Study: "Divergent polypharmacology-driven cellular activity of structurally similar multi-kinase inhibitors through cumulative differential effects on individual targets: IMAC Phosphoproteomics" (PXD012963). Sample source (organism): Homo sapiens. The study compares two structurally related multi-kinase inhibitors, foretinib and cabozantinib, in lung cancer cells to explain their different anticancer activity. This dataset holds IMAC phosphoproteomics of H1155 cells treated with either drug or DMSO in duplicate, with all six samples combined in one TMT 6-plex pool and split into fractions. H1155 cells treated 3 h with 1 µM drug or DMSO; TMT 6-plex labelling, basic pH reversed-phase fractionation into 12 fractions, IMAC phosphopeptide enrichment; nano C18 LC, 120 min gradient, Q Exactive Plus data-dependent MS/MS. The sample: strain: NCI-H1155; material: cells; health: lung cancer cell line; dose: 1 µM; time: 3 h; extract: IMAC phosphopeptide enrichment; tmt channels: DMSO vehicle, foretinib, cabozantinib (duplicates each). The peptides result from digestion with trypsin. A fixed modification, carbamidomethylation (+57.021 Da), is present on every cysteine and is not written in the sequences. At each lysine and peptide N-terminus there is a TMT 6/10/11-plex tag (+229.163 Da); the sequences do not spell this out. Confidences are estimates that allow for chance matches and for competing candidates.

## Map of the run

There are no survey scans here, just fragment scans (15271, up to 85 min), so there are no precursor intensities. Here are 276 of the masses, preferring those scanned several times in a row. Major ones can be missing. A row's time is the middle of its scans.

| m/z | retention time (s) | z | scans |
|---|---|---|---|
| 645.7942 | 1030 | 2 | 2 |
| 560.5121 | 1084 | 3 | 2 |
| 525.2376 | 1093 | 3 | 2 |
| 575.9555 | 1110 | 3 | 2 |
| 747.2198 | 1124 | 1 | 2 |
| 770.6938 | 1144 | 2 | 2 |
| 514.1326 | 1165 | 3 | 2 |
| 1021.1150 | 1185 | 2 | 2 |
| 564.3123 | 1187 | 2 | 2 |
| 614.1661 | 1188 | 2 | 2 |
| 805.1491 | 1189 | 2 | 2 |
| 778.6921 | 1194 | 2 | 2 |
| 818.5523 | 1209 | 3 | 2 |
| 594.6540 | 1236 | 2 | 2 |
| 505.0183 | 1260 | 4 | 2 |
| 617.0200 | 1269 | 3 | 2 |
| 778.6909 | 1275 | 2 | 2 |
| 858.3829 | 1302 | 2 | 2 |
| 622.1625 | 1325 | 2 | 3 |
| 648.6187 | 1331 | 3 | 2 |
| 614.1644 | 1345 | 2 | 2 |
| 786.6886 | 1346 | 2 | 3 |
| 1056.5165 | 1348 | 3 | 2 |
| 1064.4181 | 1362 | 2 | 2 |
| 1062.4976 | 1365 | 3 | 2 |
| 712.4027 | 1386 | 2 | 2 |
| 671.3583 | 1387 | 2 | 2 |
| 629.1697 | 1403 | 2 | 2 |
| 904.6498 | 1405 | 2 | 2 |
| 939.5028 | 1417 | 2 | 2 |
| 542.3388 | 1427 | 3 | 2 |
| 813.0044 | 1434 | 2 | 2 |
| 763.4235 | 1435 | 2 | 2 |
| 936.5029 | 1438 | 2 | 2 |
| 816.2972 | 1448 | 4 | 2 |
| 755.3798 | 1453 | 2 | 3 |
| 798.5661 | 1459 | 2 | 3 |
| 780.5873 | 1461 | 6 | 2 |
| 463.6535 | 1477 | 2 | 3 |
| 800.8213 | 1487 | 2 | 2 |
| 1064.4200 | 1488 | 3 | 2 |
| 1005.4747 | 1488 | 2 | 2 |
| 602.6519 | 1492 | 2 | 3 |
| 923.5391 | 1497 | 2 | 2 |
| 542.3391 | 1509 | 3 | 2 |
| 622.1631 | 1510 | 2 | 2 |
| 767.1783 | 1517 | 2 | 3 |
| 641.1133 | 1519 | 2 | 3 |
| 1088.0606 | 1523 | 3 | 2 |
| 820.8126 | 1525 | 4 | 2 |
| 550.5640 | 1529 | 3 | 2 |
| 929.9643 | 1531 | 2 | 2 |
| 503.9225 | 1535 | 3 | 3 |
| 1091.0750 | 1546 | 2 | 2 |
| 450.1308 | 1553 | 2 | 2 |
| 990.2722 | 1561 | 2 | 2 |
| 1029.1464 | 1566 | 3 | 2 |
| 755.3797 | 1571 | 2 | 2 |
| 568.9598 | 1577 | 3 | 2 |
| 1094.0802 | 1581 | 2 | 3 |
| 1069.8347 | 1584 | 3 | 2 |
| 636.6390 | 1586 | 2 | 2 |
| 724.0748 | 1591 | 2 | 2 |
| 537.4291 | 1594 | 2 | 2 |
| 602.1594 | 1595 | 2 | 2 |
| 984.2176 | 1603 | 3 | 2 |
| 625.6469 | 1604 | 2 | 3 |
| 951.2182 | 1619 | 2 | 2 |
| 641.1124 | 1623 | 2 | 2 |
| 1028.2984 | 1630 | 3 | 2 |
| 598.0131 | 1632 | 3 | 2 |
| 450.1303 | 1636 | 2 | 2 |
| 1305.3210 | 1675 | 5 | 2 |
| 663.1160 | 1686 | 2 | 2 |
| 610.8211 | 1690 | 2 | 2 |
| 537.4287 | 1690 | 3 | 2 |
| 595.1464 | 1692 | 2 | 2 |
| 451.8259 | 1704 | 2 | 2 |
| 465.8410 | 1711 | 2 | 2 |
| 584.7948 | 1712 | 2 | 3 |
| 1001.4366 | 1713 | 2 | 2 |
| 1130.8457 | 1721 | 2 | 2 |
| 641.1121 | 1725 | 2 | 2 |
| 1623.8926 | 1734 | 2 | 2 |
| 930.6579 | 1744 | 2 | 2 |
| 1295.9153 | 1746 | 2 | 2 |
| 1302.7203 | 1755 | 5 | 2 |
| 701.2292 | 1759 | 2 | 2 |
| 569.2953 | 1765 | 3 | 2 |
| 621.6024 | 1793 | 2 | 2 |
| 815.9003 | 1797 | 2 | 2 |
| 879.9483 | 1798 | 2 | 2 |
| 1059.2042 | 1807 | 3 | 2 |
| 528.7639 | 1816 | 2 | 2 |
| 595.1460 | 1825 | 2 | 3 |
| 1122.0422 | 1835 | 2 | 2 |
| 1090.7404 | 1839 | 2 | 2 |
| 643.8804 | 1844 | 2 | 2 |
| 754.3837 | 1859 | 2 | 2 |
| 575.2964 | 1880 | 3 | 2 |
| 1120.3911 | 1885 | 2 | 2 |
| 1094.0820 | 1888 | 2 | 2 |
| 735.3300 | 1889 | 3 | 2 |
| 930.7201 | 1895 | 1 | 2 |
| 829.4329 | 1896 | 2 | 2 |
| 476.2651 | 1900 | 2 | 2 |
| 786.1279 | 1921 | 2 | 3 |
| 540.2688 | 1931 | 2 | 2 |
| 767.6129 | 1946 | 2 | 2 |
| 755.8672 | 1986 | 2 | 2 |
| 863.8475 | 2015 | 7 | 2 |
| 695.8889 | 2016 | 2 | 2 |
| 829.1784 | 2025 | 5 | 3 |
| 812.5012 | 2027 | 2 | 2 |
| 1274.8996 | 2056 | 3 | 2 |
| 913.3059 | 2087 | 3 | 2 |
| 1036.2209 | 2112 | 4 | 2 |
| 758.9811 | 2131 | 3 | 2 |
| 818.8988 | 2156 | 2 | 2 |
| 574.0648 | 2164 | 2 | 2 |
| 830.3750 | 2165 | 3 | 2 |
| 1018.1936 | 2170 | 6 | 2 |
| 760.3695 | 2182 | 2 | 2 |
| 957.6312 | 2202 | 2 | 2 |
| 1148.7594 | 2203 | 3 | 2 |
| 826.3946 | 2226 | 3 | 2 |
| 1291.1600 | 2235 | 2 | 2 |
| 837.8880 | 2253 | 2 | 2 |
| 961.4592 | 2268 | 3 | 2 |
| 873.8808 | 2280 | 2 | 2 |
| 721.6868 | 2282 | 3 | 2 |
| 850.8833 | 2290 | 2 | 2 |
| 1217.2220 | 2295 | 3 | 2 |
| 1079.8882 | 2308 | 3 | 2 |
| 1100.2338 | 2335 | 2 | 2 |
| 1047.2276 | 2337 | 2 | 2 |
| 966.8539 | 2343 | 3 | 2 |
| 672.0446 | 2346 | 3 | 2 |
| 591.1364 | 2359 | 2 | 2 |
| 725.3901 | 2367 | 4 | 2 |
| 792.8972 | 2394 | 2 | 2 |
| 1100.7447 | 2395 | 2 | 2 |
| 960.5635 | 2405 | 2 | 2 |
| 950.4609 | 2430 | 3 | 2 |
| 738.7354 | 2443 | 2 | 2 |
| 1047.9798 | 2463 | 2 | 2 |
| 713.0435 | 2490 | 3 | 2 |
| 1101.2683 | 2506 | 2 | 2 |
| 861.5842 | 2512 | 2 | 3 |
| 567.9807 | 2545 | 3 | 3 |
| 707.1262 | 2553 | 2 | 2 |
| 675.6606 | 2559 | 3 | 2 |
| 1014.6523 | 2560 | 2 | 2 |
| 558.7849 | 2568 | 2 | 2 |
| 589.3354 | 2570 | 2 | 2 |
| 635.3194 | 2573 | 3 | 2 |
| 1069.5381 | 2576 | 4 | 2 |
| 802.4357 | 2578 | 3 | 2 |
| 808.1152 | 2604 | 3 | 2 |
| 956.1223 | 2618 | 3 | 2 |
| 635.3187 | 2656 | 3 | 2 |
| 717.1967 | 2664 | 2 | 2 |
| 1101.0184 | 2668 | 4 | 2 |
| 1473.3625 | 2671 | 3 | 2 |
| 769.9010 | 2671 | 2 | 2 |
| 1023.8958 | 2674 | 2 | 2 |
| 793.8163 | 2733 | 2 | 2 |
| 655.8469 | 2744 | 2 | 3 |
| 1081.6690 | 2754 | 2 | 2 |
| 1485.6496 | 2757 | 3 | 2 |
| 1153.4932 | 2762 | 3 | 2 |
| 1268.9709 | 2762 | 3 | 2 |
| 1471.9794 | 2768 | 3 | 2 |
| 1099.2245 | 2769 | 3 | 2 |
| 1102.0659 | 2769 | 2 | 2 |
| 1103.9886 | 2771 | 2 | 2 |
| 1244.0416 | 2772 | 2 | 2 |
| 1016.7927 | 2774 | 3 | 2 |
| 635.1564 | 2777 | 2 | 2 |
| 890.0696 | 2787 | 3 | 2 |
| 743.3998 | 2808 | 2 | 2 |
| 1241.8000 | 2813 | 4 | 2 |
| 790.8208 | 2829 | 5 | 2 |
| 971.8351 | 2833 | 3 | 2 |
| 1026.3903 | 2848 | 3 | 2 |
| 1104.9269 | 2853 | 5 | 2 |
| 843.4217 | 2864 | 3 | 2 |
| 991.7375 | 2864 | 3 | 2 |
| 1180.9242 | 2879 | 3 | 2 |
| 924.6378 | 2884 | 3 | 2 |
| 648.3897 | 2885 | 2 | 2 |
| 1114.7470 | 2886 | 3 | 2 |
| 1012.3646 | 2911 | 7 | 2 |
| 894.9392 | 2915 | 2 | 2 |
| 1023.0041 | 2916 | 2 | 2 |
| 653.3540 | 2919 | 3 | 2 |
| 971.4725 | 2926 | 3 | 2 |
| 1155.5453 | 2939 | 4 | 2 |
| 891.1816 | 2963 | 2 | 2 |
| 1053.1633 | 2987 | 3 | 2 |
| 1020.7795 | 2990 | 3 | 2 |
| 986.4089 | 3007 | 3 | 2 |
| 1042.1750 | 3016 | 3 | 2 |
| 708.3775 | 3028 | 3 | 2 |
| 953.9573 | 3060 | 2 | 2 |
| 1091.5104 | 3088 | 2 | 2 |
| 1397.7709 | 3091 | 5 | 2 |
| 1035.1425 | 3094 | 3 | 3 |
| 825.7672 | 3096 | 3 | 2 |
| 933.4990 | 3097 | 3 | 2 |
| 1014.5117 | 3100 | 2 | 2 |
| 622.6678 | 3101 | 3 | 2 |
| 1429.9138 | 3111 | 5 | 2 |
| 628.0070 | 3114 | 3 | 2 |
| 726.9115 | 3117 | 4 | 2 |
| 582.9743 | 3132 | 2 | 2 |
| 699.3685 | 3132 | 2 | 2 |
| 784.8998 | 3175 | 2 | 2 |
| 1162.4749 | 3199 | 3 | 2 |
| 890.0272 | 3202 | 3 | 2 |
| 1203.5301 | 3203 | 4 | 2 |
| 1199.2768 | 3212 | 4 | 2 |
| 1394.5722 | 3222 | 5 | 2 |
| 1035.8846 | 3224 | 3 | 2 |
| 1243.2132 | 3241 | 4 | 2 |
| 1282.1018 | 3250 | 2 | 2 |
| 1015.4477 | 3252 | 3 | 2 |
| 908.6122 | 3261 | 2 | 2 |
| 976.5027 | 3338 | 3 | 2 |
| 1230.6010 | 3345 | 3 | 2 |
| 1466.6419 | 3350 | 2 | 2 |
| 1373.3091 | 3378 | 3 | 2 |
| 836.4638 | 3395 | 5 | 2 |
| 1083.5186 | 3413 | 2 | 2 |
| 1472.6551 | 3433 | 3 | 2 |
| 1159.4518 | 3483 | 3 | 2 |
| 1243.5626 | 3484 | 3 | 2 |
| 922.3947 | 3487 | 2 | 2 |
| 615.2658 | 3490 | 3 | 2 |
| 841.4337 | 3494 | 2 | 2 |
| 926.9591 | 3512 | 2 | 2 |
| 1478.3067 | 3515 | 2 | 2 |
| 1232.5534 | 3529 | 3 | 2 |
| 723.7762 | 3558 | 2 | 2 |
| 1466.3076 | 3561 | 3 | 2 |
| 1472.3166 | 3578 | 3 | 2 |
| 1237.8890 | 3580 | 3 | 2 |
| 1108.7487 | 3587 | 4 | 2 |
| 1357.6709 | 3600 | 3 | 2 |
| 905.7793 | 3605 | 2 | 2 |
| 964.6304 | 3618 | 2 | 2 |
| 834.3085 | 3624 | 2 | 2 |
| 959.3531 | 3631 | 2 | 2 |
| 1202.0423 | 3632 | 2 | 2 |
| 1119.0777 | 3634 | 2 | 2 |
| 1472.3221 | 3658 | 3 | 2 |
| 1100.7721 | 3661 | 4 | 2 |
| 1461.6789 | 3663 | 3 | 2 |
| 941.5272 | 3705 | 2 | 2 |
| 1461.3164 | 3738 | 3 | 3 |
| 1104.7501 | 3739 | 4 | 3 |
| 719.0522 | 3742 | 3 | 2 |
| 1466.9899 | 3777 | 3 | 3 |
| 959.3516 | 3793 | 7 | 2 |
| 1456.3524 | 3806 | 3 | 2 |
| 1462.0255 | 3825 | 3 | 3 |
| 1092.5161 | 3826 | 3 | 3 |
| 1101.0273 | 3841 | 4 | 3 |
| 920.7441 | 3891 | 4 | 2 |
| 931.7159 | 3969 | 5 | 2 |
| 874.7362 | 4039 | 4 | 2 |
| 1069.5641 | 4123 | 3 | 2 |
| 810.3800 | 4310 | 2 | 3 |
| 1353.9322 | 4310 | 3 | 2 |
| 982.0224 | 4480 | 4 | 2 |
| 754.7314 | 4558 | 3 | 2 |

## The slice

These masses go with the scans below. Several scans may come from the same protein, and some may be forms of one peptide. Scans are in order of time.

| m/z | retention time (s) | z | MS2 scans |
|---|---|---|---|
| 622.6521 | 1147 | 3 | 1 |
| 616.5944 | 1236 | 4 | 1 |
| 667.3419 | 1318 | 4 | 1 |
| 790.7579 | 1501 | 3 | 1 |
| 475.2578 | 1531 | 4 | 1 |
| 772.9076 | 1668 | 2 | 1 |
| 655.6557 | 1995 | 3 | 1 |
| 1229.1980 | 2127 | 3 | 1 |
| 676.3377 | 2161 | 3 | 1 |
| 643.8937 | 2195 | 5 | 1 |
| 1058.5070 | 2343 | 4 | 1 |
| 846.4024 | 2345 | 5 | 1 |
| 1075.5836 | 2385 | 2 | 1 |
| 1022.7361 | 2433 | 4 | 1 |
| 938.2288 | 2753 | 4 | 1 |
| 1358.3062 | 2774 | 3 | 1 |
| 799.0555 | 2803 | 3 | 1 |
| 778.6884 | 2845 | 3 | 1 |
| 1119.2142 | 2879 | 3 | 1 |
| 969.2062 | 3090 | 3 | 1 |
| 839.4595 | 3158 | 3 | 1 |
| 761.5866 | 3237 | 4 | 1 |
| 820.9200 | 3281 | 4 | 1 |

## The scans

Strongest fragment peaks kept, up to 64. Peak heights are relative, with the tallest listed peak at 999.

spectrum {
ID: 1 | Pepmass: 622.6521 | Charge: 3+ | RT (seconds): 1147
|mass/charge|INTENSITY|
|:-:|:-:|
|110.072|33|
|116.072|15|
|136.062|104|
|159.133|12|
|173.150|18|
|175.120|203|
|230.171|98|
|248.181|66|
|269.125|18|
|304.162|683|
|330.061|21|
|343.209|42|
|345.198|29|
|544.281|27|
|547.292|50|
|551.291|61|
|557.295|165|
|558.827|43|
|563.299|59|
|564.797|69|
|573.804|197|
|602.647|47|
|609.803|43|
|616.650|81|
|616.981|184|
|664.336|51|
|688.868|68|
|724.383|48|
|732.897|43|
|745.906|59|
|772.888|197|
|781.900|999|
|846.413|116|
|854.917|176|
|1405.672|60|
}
Top hit: DREKEMEADER (almost certain)
Protein: RNA-binding protein 25 (RBM25, P49756)
Fragment annotation: y1 = 175.12; y2 = 304.16; b1 = 345.20; b5^2 = 558.83; b7^2 = 688.87; b8^2 = 724.38; b9^2 = 781.90; b10^2 = 846.41; y8-H2O^2 = 609.80; b9-H2O^2 = 772.89; precursor-H2O^3 = 616.65; precursor-NH3^3 = 616.98; cleaved tag = 230.17

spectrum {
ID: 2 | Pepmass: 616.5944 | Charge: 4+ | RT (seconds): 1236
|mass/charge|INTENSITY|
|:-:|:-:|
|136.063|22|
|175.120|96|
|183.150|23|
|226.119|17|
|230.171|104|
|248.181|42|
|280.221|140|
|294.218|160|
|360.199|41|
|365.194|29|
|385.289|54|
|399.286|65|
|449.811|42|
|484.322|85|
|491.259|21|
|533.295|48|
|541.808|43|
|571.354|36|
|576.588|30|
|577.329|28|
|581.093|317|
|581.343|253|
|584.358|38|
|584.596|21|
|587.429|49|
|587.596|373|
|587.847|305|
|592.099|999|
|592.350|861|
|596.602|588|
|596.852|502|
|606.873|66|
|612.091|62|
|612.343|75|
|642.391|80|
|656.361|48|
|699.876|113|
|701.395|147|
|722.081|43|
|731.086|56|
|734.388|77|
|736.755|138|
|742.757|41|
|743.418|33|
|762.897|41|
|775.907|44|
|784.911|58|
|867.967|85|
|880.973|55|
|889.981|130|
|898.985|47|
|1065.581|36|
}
Top hit: KPLTS[Phospho]SSAAPQRPISTQR (highly likely)
Protein: Microtubule-associated protein RP/EB family member 1 (MAPRE1, Q15691)
Fragment annotation: y1 = 175.12; y4 = 491.26; y6 = 701.40; y9^2 = 541.81; y10^2 = 577.33; y12^2 = 656.36; y13^2 = 699.88; b1 = 587.43; b1^2 = 294.22; b3^2 = 399.29; b4^2 = 449.81; y9-NH3 = 1065.58; y9-NH3^2 = 533.30; y14-H3PO4^2 = 734.39; y15-H3PO4^2 = 784.91; y17-H3PO4^2 = 889.98; b5-H3PO4^2 = 484.32; b7-H3PO4^2 = 571.35; b8-H3PO4^2 = 606.87; b9-H3PO4^2 = 642.39; precursor-H3PO4^4 = 592.10; precursor-H2O^4 = 612.09; precursor-NH3^4 = 612.34; cleaved tag = 230.17; precursor-H3PO4^4 iso1 = 592.35

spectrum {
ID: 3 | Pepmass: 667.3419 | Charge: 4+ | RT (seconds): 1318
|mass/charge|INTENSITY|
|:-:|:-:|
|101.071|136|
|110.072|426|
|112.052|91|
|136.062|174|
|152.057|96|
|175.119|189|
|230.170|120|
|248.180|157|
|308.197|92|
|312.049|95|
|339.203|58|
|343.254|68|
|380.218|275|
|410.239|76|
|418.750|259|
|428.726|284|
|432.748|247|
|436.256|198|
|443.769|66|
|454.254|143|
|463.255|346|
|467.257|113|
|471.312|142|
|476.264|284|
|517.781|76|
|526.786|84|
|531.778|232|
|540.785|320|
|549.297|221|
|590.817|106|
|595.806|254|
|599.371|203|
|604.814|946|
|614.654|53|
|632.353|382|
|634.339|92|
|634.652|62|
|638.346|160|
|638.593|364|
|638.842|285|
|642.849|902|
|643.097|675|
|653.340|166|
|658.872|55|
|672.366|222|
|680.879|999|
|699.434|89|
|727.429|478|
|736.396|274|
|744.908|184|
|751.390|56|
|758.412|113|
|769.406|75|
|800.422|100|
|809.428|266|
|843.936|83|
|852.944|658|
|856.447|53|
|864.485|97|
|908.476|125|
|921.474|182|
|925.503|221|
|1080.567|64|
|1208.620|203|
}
Top hit: LQQQHSEQPPLQPS[Phospho]PVMTRR (highly likely)
Protein: Torsin-1A-interacting protein 1 (TOR1AIP1, Q5JTV8)
Fragment annotation: y1 = 175.12; y6^2 = 380.22; b1 = 343.25; b2 = 471.31; b3 = 599.37; b4 = 727.43; b5 = 864.49; b5^2 = 432.75; b6^2 = 476.26; b7 = 1080.57; b7^2 = 540.79; b8 = 1208.62; b8^2 = 604.81; b9^2 = 653.34; b11^2 = 758.41; y8-H3PO4 = 925.50; y8-H3PO4^2 = 463.26; y11-H3PO4^2 = 632.35; y12-H3PO4^2 = 680.88; y13-H3PO4^2 = 744.91; y14-H3PO4^2 = 809.43; y15-H3PO4^2 = 852.94; y16-H3PO4^2 = 921.47; b6-H2O^2 = 467.26; b7-H2O^2 = 531.78; b8-H2O^2 = 595.81; a4 = 699.43; precursor-H3PO4^4 = 642.85; int PPL = 308.20; int PLQ = 339.20; int QPPL = 436.26; imm. Q = 101.07; imm. H = 110.07; cleaved tag = 230.17; precursor-H3PO4^4 iso1 = 643.10

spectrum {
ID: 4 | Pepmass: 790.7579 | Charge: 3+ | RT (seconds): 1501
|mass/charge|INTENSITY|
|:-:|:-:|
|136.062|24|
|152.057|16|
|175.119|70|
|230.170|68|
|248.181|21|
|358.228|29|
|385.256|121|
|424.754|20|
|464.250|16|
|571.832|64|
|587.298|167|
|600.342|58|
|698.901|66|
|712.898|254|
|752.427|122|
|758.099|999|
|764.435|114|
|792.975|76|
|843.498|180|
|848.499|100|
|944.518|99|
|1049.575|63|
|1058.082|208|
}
Top hit: QNDTPKGPQPPTVS[Phospho]PIR (highly likely) / QNDTPKGPQPPT[Phospho]VSPIR (less likely)
Protein: 28S rRNA (cytosine(4447)-C(5))-methyltransferase (NOP2, P46087)
Fragment annotation, assuming the first: y1 = 175.12; y3 = 385.26; b1 = 358.23; b3 = 587.30; b6^2 = 571.83; b7^2 = 600.34; b9^2 = 712.90; y8-H3PO4 = 848.50; y8-H3PO4^2 = 424.75; y13-H3PO4^2 = 792.98; y14-H3PO4^2 = 843.50; b14-H3PO4^2 = 944.52; precursor-H3PO4^3 = 758.10; cleaved tag = 230.17

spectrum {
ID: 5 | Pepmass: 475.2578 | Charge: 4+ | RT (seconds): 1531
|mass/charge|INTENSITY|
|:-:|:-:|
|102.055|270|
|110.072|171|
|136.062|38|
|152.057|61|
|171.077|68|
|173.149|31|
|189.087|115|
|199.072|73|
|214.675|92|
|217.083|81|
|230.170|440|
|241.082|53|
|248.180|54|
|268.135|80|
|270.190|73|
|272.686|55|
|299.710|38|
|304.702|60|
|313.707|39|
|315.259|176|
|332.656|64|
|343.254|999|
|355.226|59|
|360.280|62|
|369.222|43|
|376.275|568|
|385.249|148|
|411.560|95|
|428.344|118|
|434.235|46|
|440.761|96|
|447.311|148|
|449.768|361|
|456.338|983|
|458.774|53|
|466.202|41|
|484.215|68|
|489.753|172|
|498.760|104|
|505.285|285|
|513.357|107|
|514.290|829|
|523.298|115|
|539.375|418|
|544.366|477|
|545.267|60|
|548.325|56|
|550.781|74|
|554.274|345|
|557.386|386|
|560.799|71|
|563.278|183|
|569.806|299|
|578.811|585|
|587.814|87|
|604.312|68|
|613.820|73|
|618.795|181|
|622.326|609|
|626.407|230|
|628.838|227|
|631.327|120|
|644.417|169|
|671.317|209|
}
Top hit: LITSEEERS[Phospho]PAK (almost certain)
Protein: TP53-binding protein 1 (TP53BP1, Q12888)
Fragment annotation: y1 = 376.28; y2 = 447.31; y3 = 544.37; y3^2 = 272.69; y5^2 = 434.24; y6^2 = 498.76; y7^2 = 563.28; y9^2 = 671.32; b1 = 343.25; b2 = 456.34; b3 = 557.39; b4 = 644.42; y5-H3PO4^2 = 385.25; y6-H3PO4^2 = 449.77; y6-H2O^2 = 489.75; y7-H3PO4^2 = 514.29; y7-H2O^2 = 554.27; y8-H3PO4^2 = 578.81; y8-H2O^2 = 618.80; y9-H3PO4^2 = 622.33; b3-H2O = 539.38; b4-H2O = 626.41; b9-H3PO4^2 = 628.84; a1 = 315.26; a2 = 428.34; int TS-H2O = 171.08; int TS = 189.09; int SE-H2O = 199.07; int SE = 217.08; imm. E = 102.06; cleaved tag = 230.17

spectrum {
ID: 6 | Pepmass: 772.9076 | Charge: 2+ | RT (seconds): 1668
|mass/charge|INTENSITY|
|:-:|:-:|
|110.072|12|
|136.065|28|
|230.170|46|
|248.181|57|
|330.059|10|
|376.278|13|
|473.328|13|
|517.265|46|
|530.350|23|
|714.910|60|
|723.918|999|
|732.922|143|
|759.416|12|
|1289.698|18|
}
Top hit: SMS[Phospho]PFRGPK (more likely than not) / S[Phospho]MSPFRGPK (less likely)
Protein: Membrane-associated tyrosine- and threonine-specific cdc2-inhibitory kinase (PKMYT1, Q99640)
Fragment annotation, assuming the first: y1 = 376.28; y2 = 473.33; y3 = 530.35; b3-H3PO4 = 517.27; precursor-H3PO4^2 = 723.92; cleaved tag = 230.17

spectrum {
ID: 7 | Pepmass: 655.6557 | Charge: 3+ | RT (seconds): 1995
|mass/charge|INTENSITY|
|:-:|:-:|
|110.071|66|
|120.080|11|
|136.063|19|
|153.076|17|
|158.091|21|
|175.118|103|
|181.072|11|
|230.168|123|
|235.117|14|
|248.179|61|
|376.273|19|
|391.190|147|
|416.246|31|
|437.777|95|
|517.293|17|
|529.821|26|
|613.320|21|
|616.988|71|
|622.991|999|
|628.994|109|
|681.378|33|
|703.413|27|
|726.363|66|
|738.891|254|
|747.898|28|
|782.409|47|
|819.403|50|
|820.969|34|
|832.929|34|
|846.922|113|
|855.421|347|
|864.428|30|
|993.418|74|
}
Top hit: WTKPSS[Phospho]FSDSER (about even) / WTKPSSFS[Phospho]DSER (less likely) / WTKPS[Phospho]SFSDSER (less likely)
Protein: LEM domain-containing protein 2 (LEMD2, Q8NC56)
Fragment annotation, assuming the first: y1 = 175.12; y3 = 391.19; b1 = 416.25; b2 = 517.29; b3^2 = 437.78; b5^2 = 529.82; b6^2 = 613.32; y1-NH3 = 158.09; y9-H3PO4 = 993.42; y11-H3PO4^2 = 726.36; b8-H3PO4^2 = 681.38; b9-H3PO4^2 = 738.89; b10-H3PO4^2 = 782.41; b11-H3PO4^2 = 846.92; precursor-H3PO4^3 = 622.99; imm. F = 120.08; cleaved tag = 230.17

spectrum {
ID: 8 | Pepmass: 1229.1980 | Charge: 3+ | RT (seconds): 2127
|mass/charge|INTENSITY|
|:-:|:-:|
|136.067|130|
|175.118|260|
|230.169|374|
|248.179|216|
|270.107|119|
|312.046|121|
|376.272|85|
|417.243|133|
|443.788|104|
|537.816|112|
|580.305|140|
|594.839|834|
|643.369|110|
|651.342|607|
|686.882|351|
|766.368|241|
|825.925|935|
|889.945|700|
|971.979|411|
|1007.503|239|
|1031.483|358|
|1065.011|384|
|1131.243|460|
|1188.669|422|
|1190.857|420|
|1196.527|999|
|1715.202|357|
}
Top hit: GLKEGMNPSYDEYADS[Phospho]DEDQHDAYLER (almost certain)
Protein: FACT complex subunit SSRP1 (SSRP1, Q08945)
Fragment annotation: y1 = 175.12; y3 = 417.24; y4 = 580.31; y5 = 651.34; y6 = 766.37; y8 = 1031.48; b4^2 = 443.79; b6^2 = 537.82; b7 = 1188.67; b7^2 = 594.84; b8^2 = 643.37; b9^2 = 686.88; b11^2 = 825.93; b13^2 = 971.98; b14^2 = 1007.50; b15^2 = 1065.01; cleaved tag = 230.17

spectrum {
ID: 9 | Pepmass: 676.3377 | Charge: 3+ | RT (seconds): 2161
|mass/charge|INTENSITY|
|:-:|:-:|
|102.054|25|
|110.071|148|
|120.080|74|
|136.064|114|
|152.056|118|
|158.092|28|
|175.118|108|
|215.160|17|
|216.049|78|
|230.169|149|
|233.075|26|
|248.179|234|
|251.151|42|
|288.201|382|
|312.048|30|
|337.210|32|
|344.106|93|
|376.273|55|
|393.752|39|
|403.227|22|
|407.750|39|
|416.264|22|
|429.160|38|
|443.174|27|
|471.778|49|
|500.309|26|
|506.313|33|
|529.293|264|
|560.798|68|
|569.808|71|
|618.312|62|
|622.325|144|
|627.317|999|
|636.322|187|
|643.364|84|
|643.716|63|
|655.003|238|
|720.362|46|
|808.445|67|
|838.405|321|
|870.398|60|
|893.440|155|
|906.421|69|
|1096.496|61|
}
Top hit: RDSLLQDGEFSM[Oxidation]DLR (almost certain)
Protein: Profilin-1 (PFN1, P07737)
Fragment annotation: y1 = 175.12; y2 = 288.20; y3 = 403.23; b2^2 = 251.15; b5^2 = 407.75; b6^2 = 471.78; b7^2 = 529.29; b9^2 = 622.33; b13^2 = 870.40; y1-NH3 = 158.09; y6-CH4SO = 720.36; y8-CH4SO = 906.42; precursor-CH4SO^3 = 655.00; imm. E = 102.05; imm. F = 120.08; cleaved tag = 230.17

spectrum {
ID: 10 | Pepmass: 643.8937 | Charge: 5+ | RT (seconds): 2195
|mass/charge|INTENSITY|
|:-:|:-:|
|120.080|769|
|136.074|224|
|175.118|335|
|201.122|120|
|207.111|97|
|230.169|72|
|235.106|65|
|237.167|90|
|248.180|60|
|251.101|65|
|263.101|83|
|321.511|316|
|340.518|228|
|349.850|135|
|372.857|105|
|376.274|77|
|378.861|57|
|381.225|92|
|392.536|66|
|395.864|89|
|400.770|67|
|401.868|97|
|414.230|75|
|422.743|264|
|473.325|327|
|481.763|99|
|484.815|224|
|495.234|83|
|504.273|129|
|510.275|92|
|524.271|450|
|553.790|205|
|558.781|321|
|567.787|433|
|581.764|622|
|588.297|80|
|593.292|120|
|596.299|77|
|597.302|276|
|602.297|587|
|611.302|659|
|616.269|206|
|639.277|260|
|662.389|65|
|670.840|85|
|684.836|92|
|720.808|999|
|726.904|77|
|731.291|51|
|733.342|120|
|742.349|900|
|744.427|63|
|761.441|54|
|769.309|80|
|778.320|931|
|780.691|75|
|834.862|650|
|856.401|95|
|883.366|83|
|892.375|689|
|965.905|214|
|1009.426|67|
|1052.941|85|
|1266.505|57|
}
Top hit: RSAAEM[Oxidation]YGSSFDLDYDFQRDYYDR (almost certain)
Protein: a variant or close relative of Heterogeneous nuclear ribonucleoproteins C1/C2 (HNRNPC, P07910)
Fragment annotation: y1 = 175.12; y4 = 616.27; y5 = 731.29; y8^2 = 581.76; y9^2 = 639.28; y10^2 = 720.81; y11^2 = 778.32; y12^2 = 834.86; y13^2 = 892.38; y14^2 = 965.91; y15^2 = 1009.43; y16^2 = 1052.94; y11-H2O^2 = 769.31; y13-H2O^2 = 883.37; int SF-CO = 207.11; int SF = 235.11; int FD = 263.10; imm. F = 120.08; imm. Y = 136.07; cleaved tag = 230.17

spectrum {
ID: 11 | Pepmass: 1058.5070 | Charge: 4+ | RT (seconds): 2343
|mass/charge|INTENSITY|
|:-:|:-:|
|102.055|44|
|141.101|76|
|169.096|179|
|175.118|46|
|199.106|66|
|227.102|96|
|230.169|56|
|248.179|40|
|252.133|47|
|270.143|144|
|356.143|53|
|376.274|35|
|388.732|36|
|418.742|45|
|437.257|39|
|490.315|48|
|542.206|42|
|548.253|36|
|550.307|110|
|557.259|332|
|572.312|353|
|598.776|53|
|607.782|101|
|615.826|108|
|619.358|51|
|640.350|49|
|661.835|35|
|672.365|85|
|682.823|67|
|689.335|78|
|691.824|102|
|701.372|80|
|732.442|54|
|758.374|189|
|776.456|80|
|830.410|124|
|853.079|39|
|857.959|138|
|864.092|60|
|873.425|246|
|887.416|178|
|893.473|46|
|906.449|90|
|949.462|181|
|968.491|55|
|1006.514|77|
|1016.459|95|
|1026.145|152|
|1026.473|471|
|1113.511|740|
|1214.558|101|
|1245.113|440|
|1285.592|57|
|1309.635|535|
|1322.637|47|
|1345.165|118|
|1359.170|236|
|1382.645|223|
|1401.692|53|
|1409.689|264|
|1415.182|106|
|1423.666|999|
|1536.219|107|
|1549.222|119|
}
Top hit: RYVEPPEMIGPMRPEQFSDEVEPATPEEGEPATQR via the M+3 peak (highly likely)
Protein: G antigen 13 (GAGE13, Q4V321) (or a close relative)
Fragment annotation: y1 = 175.12; y5 = 572.31; y7 = 758.37; y8 = 887.42; y9 = 1016.46; y10 = 1113.51; y10^2 = 557.26; y11 = 1214.56; y11^2 = 607.78; y12 = 1285.59; y13 = 1382.65; y13^2 = 691.82; b10^2 = 701.37; b13^2 = 893.47; b15^2 = 1006.51; b19^2 = 1245.11; b19^3 = 830.41; b20^2 = 1309.64; b20^3 = 873.43; b21^2 = 1359.17; b21^3 = 906.45; b22^2 = 1423.67; b22^3 = 949.46; y10-H2O^2 = 548.25; y11-H2O^2 = 598.78; y13-H2O^2 = 682.82; b22-NH3^2 = 1415.18; b25-H2O^2 = 1549.22; int PA-CO = 141.10; int PA = 169.10; int TP = 199.11; int EP = 227.10; int PAT-H2O = 252.13; int PAT = 270.14; int PEE = 356.14; int PEEGE = 542.21; imm. E = 102.06; cleaved tag = 230.17

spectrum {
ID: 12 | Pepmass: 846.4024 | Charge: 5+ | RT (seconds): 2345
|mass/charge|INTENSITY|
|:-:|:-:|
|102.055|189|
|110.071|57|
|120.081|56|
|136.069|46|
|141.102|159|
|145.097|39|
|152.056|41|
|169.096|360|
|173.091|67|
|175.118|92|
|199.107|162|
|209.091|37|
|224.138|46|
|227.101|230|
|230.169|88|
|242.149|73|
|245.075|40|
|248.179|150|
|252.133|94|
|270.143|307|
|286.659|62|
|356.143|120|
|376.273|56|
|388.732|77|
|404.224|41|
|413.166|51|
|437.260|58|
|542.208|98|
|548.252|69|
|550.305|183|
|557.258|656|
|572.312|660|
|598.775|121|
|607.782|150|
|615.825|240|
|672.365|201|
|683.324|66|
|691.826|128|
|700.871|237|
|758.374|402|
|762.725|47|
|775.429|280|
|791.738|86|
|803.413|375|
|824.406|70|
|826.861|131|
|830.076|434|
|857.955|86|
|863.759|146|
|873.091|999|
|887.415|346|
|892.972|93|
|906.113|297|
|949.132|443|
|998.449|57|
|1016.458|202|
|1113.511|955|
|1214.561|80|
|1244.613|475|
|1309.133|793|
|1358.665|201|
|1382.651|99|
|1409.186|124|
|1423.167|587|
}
Top hit: RYVEPPEMIGPMRPEQFSDEVEPATPEEGEPATQR (highly likely)
Protein: G antigen 13 (GAGE13, Q4V321) (or a close relative)
Fragment annotation: y1 = 175.12; y3 = 404.22; y5 = 572.31; y5^2 = 286.66; y7 = 758.37; y8 = 887.42; y9 = 1016.46; y10 = 1113.51; y10^2 = 557.26; y11 = 1214.56; y11^2 = 607.78; y13 = 1382.65; y13^2 = 691.83; y9-H2O = 998.45; y10-H2O^2 = 548.25; y11-H2O^2 = 598.78; int PAT-H2O = 252.13; int PAT = 270.14; int PEE = 356.14; int PEEG = 413.17; int PEEGE = 542.21; imm. E = 102.06; imm. F = 120.08; cleaved tag = 230.17

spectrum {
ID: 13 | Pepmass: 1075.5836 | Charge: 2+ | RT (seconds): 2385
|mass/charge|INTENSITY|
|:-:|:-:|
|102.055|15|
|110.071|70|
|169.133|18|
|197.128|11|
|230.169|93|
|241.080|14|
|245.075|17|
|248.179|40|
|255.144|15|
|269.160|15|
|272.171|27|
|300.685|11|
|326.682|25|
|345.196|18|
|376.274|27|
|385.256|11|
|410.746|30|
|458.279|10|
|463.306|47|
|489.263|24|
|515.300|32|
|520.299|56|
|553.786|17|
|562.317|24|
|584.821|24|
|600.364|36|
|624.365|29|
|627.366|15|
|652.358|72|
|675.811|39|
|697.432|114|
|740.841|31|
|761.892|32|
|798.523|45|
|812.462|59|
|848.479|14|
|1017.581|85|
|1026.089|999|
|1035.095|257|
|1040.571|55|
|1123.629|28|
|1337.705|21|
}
Top hit: QKT[Phospho]VDIDDAQILPR (highly likely)
Protein: Ral GTPase-activating protein subunit alpha-1 (RALGAPA1, Q6GYQ0)
Fragment annotation: y2 = 272.17; y3 = 385.26; y6 = 697.43; y7 = 812.46; y9 = 1040.57; y2-NH3 = 255.14; y12-H3PO4 = 1337.71; b3-H3PO4 = 798.52; cleaved tag = 230.17

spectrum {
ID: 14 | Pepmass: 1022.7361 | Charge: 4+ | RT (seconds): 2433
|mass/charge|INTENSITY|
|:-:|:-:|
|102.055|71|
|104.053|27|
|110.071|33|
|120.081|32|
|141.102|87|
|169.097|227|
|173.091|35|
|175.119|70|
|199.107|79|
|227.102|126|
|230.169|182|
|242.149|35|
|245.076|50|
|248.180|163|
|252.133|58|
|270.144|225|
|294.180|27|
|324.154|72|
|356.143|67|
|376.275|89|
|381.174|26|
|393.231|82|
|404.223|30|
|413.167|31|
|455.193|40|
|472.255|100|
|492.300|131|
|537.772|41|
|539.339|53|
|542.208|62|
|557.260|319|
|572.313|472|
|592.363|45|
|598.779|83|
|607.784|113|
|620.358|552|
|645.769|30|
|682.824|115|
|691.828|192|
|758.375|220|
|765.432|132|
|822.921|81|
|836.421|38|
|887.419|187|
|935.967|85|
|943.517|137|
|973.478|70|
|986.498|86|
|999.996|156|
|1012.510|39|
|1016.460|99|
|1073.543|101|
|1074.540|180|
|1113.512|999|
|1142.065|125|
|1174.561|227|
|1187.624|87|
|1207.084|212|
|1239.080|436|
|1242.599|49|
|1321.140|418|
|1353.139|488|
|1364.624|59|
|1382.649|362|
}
Top hit: YVQPPEMIGPM[Oxidation]RPEQFSDEVEPATPEEGEPATQR via the M+1 peak (highly likely)
Fragment annotation: y1 = 175.12; y3 = 404.22; y5 = 572.31; y7 = 758.38; y8 = 887.42; y9 = 1016.46; y10 = 1113.51; y10^2 = 557.26; y11^2 = 607.78; y13 = 1382.65; y13^2 = 691.83; b1 = 393.23; b2 = 492.30; b3 = 620.36; b7 = 1074.54; b8 = 1187.62; b12^2 = 822.92; b14^2 = 935.97; b15^2 = 1000.00; b18^2 = 1174.56; b19^2 = 1239.08; b21^2 = 1353.14; y11-H2O^2 = 598.78; y13-H2O^2 = 682.82; a3 = 592.36; int PA-CO = 141.10; int PA = 169.10; int AT = 173.09; int TP = 199.11; int PE = 227.10; int DE = 245.08; int PAT-H2O = 252.13; int PAT = 270.14; int PPE = 324.15; int PEE = 356.14; int PEEG = 413.17; int PPEM = 455.19; int PEEGE = 542.21; imm. E = 102.06; imm. M = 104.05; imm. F = 120.08; cleaved tag = 230.17

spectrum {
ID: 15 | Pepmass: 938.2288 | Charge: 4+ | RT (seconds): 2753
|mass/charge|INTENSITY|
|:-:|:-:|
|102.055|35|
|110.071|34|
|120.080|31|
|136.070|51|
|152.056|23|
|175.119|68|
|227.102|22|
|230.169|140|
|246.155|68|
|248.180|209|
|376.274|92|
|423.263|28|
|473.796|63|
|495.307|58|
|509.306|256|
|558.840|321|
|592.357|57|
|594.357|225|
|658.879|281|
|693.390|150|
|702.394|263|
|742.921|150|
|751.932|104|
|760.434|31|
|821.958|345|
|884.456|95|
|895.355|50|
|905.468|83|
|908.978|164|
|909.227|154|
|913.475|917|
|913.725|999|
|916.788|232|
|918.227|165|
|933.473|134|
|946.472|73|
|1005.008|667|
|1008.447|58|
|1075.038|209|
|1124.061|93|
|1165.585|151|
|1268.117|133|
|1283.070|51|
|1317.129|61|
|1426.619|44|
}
Top hit: KNGSTAVAESVAS[Phospho]PQKTMSVLSCICEAR via the M+1 peak (highly likely)
Protein: TP53-binding protein 1 (TP53BP1, Q12888)
Fragment annotation: y1 = 175.12; y2 = 246.16; y8 = 1008.45; y15^2 = 1005.01; b4^2 = 423.26; b6^2 = 509.31; b7^2 = 558.84; b8^2 = 594.36; b9^2 = 658.88; b10^2 = 702.39; b11^2 = 751.93; y17-H3PO4^2 = 1075.04; y21-H3PO4^2 = 1268.12; b10-H2O^2 = 693.39; b11-H2O^2 = 742.92; b13-H3PO4^2 = 821.96; precursor-H3PO4^4 = 913.48; precursor-H2O^4 = 933.47; imm. E = 102.06; cleaved tag = 230.17; precursor-H3PO4^4 iso1 = 913.73

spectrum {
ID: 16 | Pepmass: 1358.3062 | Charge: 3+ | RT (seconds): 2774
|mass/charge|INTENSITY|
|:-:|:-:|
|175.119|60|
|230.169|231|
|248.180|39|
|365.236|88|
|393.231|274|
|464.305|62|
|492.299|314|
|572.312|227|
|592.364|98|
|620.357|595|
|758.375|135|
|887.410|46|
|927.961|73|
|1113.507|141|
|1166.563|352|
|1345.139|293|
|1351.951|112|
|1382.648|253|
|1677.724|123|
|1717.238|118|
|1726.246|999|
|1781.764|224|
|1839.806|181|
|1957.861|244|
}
Top hit: YVEPPEMIGPMRPEQFSDEVEPATPEEGEPATQR via the M+1 peak (about even) / YVEPPEMIGPMRPEQ[Deamidated]FSDEVEPATPEEGEPATQR (less likely)
Protein: G antigen 13 (GAGE13, Q4V321) (or a close relative), if the peptide is right
Fragment annotation, assuming the first: y1 = 175.12; y5 = 572.31; y7 = 758.38; y8 = 887.41; y10 = 1113.51; y13 = 1382.65; b1 = 393.23; b2 = 492.30; a1 = 365.24; a2 = 464.31; cleaved tag = 230.17

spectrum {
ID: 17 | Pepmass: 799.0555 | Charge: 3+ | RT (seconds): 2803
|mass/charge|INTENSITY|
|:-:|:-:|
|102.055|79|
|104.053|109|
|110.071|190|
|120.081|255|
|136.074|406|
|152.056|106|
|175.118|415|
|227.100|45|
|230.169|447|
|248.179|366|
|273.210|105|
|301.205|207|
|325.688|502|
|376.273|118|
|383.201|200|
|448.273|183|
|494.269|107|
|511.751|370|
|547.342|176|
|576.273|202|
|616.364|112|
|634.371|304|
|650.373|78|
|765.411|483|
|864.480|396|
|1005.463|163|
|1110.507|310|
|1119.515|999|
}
Top hit: AFVSMVYSEEGAEDRTFAR via the M+1 peak (almost certain)
Protein: Structural maintenance of chromosomes protein 1A (SMC1A, Q14683)
Fragment annotation: y1 = 175.12; y4 = 494.27; y5 = 650.37; y5^2 = 325.69; y6^2 = 383.20; y9^2 = 511.75; y10^2 = 576.27; b1 = 301.21; b2 = 448.27; b3 = 547.34; b4 = 634.37; b5 = 765.41; b6 = 864.48; y9-NH3 = 1005.46; b4-H2O = 616.36; a1 = 273.21; imm. E = 102.06; imm. M = 104.05; imm. F = 120.08; imm. Y = 136.07; cleaved tag = 230.17

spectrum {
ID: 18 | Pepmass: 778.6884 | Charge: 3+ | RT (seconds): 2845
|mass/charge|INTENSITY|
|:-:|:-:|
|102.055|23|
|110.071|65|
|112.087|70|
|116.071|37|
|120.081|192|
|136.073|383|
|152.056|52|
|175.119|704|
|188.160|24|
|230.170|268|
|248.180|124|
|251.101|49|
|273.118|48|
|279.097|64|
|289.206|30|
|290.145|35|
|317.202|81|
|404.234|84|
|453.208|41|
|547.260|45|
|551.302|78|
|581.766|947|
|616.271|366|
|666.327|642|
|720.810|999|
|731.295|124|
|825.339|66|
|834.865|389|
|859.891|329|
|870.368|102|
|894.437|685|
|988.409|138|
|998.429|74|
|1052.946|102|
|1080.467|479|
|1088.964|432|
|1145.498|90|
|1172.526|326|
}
Relative to scan 10, this peptide measures about 881.39 Da lighter. Recurring here: that scan's y1, y4, y5, y8^2, y10^2 and y12^2.
Top hit: SSFDLDYDFQRDYYDR (almost certain)
Protein: Heterogeneous nuclear ribonucleoproteins C1/C2 (HNRNPC, P07910)
Fragment annotation: y1 = 175.12; y2 = 290.15; y3 = 453.21; y4 = 616.27; y5 = 731.30; y8^2 = 581.77; y10^2 = 720.81; y12^2 = 834.87; b1 = 317.20; b2 = 404.23; b3 = 551.30; b4 = 666.33; b6 = 894.44; b8 = 1172.53; b12^2 = 859.89; b15^2 = 1080.47; y2-NH3 = 273.12; y6-NH3 = 870.37; y7-NH3 = 998.43; y8-NH3 = 1145.50; a1 = 289.21; int DY-CO = 251.10; int DY = 279.10; int DFQR = 547.26; imm. R-NH3 = 112.09; imm. F = 120.08; imm. Y = 136.07; cleaved tag = 230.17

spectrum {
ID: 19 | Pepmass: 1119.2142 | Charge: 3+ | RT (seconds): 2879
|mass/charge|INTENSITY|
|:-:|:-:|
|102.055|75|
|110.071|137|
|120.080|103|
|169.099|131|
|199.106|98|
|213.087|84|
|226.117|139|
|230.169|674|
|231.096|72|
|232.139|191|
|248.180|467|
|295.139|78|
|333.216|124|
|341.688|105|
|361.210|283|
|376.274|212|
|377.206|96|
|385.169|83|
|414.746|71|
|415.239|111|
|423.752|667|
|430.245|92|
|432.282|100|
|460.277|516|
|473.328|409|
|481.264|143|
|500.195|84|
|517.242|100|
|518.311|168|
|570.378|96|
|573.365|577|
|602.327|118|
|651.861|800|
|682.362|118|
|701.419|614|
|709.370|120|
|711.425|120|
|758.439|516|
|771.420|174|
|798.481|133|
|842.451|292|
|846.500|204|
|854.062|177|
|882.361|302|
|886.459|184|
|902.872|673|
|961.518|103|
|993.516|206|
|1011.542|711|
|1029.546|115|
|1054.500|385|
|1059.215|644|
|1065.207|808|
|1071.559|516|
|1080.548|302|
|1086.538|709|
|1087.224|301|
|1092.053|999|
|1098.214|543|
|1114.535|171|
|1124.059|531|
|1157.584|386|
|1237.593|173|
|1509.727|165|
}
Top hit: MVIQGPSS[Phospho]PQGEAM[Oxidation]VTDVLEDQKEGR (more likely than not) / MVIQGPS[Phospho]SPQGEAM[Oxidation]VTDVLEDQKEGR (less likely)
Protein: TP53-binding protein 1 (TP53BP1, Q12888)
Fragment annotation, assuming the first: y2 = 232.14; y5 = 846.50; y5^2 = 423.75; y6 = 961.52; y6^2 = 481.26; y8^2 = 602.33; y9^2 = 651.86; y10^2 = 709.37; y18^2 = 1124.06; b1 = 361.21; b2 = 460.28; b3 = 573.37; b4 = 701.42; b5 = 758.44; y5-H2O^2 = 414.75; y5-NH3^2 = 415.24; y18-CH4SO^2 = 1092.05; b8-H3PO4 = 1011.54; a1 = 333.22; a2 = 432.28; imm. E = 102.06; cleaved tag = 230.17

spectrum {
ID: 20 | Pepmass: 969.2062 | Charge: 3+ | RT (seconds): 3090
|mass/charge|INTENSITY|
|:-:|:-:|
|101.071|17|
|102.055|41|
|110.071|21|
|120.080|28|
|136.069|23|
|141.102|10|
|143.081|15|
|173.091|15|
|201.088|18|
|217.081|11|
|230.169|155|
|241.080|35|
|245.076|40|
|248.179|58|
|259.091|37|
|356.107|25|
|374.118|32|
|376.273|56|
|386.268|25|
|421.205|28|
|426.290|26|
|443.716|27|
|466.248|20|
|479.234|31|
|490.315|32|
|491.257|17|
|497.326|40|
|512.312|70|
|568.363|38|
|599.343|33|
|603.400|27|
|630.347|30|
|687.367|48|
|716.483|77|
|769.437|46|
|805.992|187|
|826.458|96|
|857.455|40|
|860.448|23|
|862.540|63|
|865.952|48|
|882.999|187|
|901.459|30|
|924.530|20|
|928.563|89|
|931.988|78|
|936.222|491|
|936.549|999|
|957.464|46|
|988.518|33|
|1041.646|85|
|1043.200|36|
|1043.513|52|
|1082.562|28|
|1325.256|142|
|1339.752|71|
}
Top hit: RGSS[Phospho]PGSLEIPKDLPDILNK via the M+2 peak (about even) / RGS[Phospho]SPGSLEIPKDLPDILNK via the M+2 peak (less likely) / RGSSPGS[Phospho]LEIPKDLPDILNK via the M+2 peak (less likely)
Protein: Ral GTPase-activating protein subunit alpha-1 (RALGAPA1, Q6GYQ0)
Fragment annotation, assuming the first: y1 = 376.27; y2 = 490.32; y3 = 603.40; y4 = 716.48; y6 = 928.56; y7 = 1041.65; y10^2 = 805.99; y11^2 = 862.54; b1 = 386.27; b13^2 = 931.99; b3-H2O = 512.31; b4-H3PO4 = 599.34; b12-NH3^2 = 865.95; b13-H3PO4^2 = 883.00; imm. E = 102.06; cleaved tag = 230.17

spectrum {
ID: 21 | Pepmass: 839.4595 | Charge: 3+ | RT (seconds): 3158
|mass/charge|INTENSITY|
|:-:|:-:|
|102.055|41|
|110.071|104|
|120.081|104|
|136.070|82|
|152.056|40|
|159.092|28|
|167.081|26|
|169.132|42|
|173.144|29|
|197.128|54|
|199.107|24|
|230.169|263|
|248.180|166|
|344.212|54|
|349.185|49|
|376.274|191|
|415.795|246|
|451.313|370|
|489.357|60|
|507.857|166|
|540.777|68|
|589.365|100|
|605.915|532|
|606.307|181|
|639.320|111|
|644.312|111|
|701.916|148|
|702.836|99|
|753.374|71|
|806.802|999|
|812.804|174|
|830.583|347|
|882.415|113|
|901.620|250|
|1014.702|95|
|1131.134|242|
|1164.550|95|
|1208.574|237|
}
Top hit: NFDFEGSLS[Phospho]PVIAPKK (about even) / NFDFEGS[Phospho]LSPVIAPKK (less likely)
Protein: Anaphase-promoting complex subunit 1 (ANAPC1, Q9H1A4)
Fragment annotation, assuming the first: y1 = 376.27; y3 = 830.58; y3^2 = 415.80; y4 = 901.62; y4^2 = 451.31; y5 = 1014.70; y5^2 = 507.86; y7^2 = 605.92; b1 = 344.21; b3 = 606.31; b4 = 753.37; b5 = 882.42; b9-H3PO4 = 1208.57; precursor-H3PO4^3 = 806.80; int PV-CO = 169.13; int PV = 197.13; imm. E = 102.06; imm. F = 120.08; cleaved tag = 230.17

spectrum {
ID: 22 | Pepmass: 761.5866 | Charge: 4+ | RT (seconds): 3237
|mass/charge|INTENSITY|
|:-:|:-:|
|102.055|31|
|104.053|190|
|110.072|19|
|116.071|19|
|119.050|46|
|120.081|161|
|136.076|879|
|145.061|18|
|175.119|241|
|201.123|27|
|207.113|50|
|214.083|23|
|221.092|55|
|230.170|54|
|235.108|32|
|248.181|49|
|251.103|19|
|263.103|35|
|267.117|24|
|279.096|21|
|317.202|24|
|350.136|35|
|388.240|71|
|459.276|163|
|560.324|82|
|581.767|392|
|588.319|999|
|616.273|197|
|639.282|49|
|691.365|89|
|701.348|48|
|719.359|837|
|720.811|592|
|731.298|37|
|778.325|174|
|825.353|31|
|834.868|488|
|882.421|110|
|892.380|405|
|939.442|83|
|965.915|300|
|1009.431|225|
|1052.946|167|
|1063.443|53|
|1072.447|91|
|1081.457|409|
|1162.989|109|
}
Compared with scan 18, the neutral mass is about 709.27 Da heavier. The peaks in common include scan 18's b1, y1, y4, y5, y8^2, y10^2 and y12^2.
Top hit: SAAEMYGSSFDLDYDFQRDYYDR (almost certain)
Protein: a variant or close relative of Heterogeneous nuclear ribonucleoproteins C1/C2 (HNRNPC, P07910)
Fragment annotation: y1 = 175.12; y4 = 616.27; y5 = 731.30; y8^2 = 581.77; y9^2 = 639.28; y10^2 = 720.81; y11^2 = 778.33; y12^2 = 834.87; y13^2 = 892.38; y14^2 = 965.92; y15^2 = 1009.43; y16^2 = 1052.95; y17^2 = 1081.46; y18^2 = 1162.99; b1 = 317.20; b2 = 388.24; b3 = 459.28; b4 = 588.32; b5 = 719.36; b6 = 882.42; b7 = 939.44; y17-H2O^2 = 1072.45; b5-H2O = 701.35; a4 = 560.32; a5 = 691.37; int GS = 145.06; int SF-CO = 207.11; int YG = 221.09; int SF = 235.11; int DY-CO = 251.10; int FD = 263.10; int DY = 279.10; int SFD = 350.14; imm. E = 102.06; imm. M = 104.05; imm. F = 120.08; imm. Y = 136.08; cleaved tag = 230.17

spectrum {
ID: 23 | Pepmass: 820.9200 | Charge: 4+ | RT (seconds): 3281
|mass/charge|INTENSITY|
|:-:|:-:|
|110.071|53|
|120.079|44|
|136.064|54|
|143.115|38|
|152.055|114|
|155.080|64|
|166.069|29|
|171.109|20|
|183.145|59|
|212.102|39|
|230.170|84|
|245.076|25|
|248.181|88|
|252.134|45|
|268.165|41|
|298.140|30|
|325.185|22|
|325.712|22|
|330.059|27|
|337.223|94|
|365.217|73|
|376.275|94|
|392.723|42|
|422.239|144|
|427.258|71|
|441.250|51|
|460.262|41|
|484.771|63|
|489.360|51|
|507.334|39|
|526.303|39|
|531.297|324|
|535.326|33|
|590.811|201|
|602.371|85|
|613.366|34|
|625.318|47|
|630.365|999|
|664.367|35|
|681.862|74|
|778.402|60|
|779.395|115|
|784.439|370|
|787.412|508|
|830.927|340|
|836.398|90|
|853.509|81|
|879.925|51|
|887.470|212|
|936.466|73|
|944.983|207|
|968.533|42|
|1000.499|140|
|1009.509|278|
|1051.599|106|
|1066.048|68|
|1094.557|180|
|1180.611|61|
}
Top hit: ETAVPGPLGIEDISPNLS[Phospho]PDDKSFSR via the M+1 peak (almost certain)
Protein: TP53-binding protein 1 (TP53BP1, Q12888)
Fragment annotation: y5 = 853.51; y5^2 = 427.26; y6 = 968.53; y6^2 = 484.77; y8 = 1180.61; y8^2 = 590.81; y12^2 = 836.40; y14^2 = 936.47; b2 = 460.26; b3 = 531.30; b4 = 630.37; b6 = 784.44; b9 = 1051.60; y9-H3PO4^2 = 625.32; y10-H3PO4^2 = 681.86; y12-H3PO4^2 = 787.41; y13-H3PO4^2 = 830.93; y14-H3PO4^2 = 887.47; y15-H3PO4^2 = 944.98; y16-H3PO4^2 = 1009.51; y17-H3PO4^2 = 1066.05; y18-H3PO4^2 = 1094.56; a4 = 602.37; int PG = 155.08; int PN = 212.10; int ED = 245.08; int PGP = 252.13; int AVP = 268.17; int PNL = 325.19; int PGPL = 365.22; int PGPLG = 422.24; int PGPLGI = 535.33; imm. F = 120.08; cleaved tag = 230.17

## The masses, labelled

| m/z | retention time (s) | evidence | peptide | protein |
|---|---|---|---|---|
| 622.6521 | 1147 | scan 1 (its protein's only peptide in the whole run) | DREKEMEADER | RBM25 (rests on one peptide) |
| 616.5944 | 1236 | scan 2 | KPLTS[Phospho]SSAAPQRPISTQR | MAPRE1 |
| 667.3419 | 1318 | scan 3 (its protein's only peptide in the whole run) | LQQQHSEQPPLQPS[Phospho]PVMTRR | TOR1AIP1 (rests on one peptide) |
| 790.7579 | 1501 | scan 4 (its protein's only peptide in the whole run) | QNDTPKGPQPPTVS[Phospho]PIR (site uncertain) | NOP2 (rests on one peptide) |
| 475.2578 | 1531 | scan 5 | LITSEEERS[Phospho]PAK | TP53BP1 |
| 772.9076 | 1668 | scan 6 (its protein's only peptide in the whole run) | SMS[Phospho]PFRGPK (site uncertain) | PKMYT1 (rests on one peptide) |
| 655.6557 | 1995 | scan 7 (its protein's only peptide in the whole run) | WTKPSS[Phospho]FSDSER (site uncertain) | LEMD2 (rests on one peptide) |
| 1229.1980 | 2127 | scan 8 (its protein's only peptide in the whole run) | GLKEGMNPSYDEYADS[Phospho]DEDQHDAYLER | SSRP1 (rests on one peptide) |
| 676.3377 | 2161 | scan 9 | RDSLLQDGEFSM[Oxidation]DLR | PFN1 |
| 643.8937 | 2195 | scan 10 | RSAAEM[Oxidation]YGSSFDLDYDFQRDYYDR | a variant or close relative of HNRNPC |
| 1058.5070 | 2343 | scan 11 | RYVEPPEMIGPMRPEQFSDEVEPATPEEGEPATQR via the M+3 peak | GAGE13 (or a close relative) |
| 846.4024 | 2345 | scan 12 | RYVEPPEMIGPMRPEQFSDEVEPATPEEGEPATQR | GAGE13 (or a close relative) |
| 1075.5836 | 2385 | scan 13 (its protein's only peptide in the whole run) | QKT[Phospho]VDIDDAQILPR | RALGAPA1 (rests on one peptide) |
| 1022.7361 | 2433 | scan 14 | YVQPPEMIGPM[Oxidation]RPEQFSDEVEPATPEEGEPATQR via the M+1 peak | - |
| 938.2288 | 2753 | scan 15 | KNGSTAVAESVAS[Phospho]PQKTMSVLSCICEAR via the M+1 peak | TP53BP1 |
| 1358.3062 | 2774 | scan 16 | YVEPPEMIGPMRPEQFSDEVEPATPEEGEPATQR via the M+1 peak (uncertain) | GAGE13 (or a close relative), if the peptide is right |
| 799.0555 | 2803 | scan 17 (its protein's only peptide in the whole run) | AFVSMVYSEEGAEDRTFAR via the M+1 peak | SMC1A (rests on one peptide) |
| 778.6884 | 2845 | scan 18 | SSFDLDYDFQRDYYDR | HNRNPC |
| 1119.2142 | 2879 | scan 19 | MVIQGPSS[Phospho]PQGEAM[Oxidation]VTDVLEDQKEGR (site uncertain) | TP53BP1 |
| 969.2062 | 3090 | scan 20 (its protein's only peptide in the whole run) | RGSS[Phospho]PGSLEIPKDLPDILNK via the M+2 peak (site uncertain) | RALGAPA1 (rests on one peptide) |
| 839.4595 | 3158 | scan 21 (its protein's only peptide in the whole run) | NFDFEGSLS[Phospho]PVIAPKK (site uncertain) | ANAPC1 (rests on one peptide) |
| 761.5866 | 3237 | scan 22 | SAAEMYGSSFDLDYDFQRDYYDR | a variant or close relative of HNRNPC |
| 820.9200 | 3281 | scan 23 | ETAVPGPLGIEDISPNLS[Phospho]PDDKSFSR via the M+1 peak | TP53BP1 |

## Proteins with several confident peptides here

- Scans 5, 15, 19 and 23: 4 peptides of TP53-binding protein 1 (TP53BP1, Q12888). These scans cover residues 1016-1043, 1107-1132, 1413-1438 and 1670-1681 of its 1972 residues.
- Scans 10, 18 and 22: 3 peptides of Heterogeneous nuclear ribonucleoproteins C1/C2 (HNRNPC, P07910) or of its close relatives.
- Scans 13 and 20: 2 peptides of Ral GTPase-activating protein subunit alpha-1 (RALGAPA1, Q6GYQ0). These scans cover residues 752-765 and 858-877 of its 2036 residues.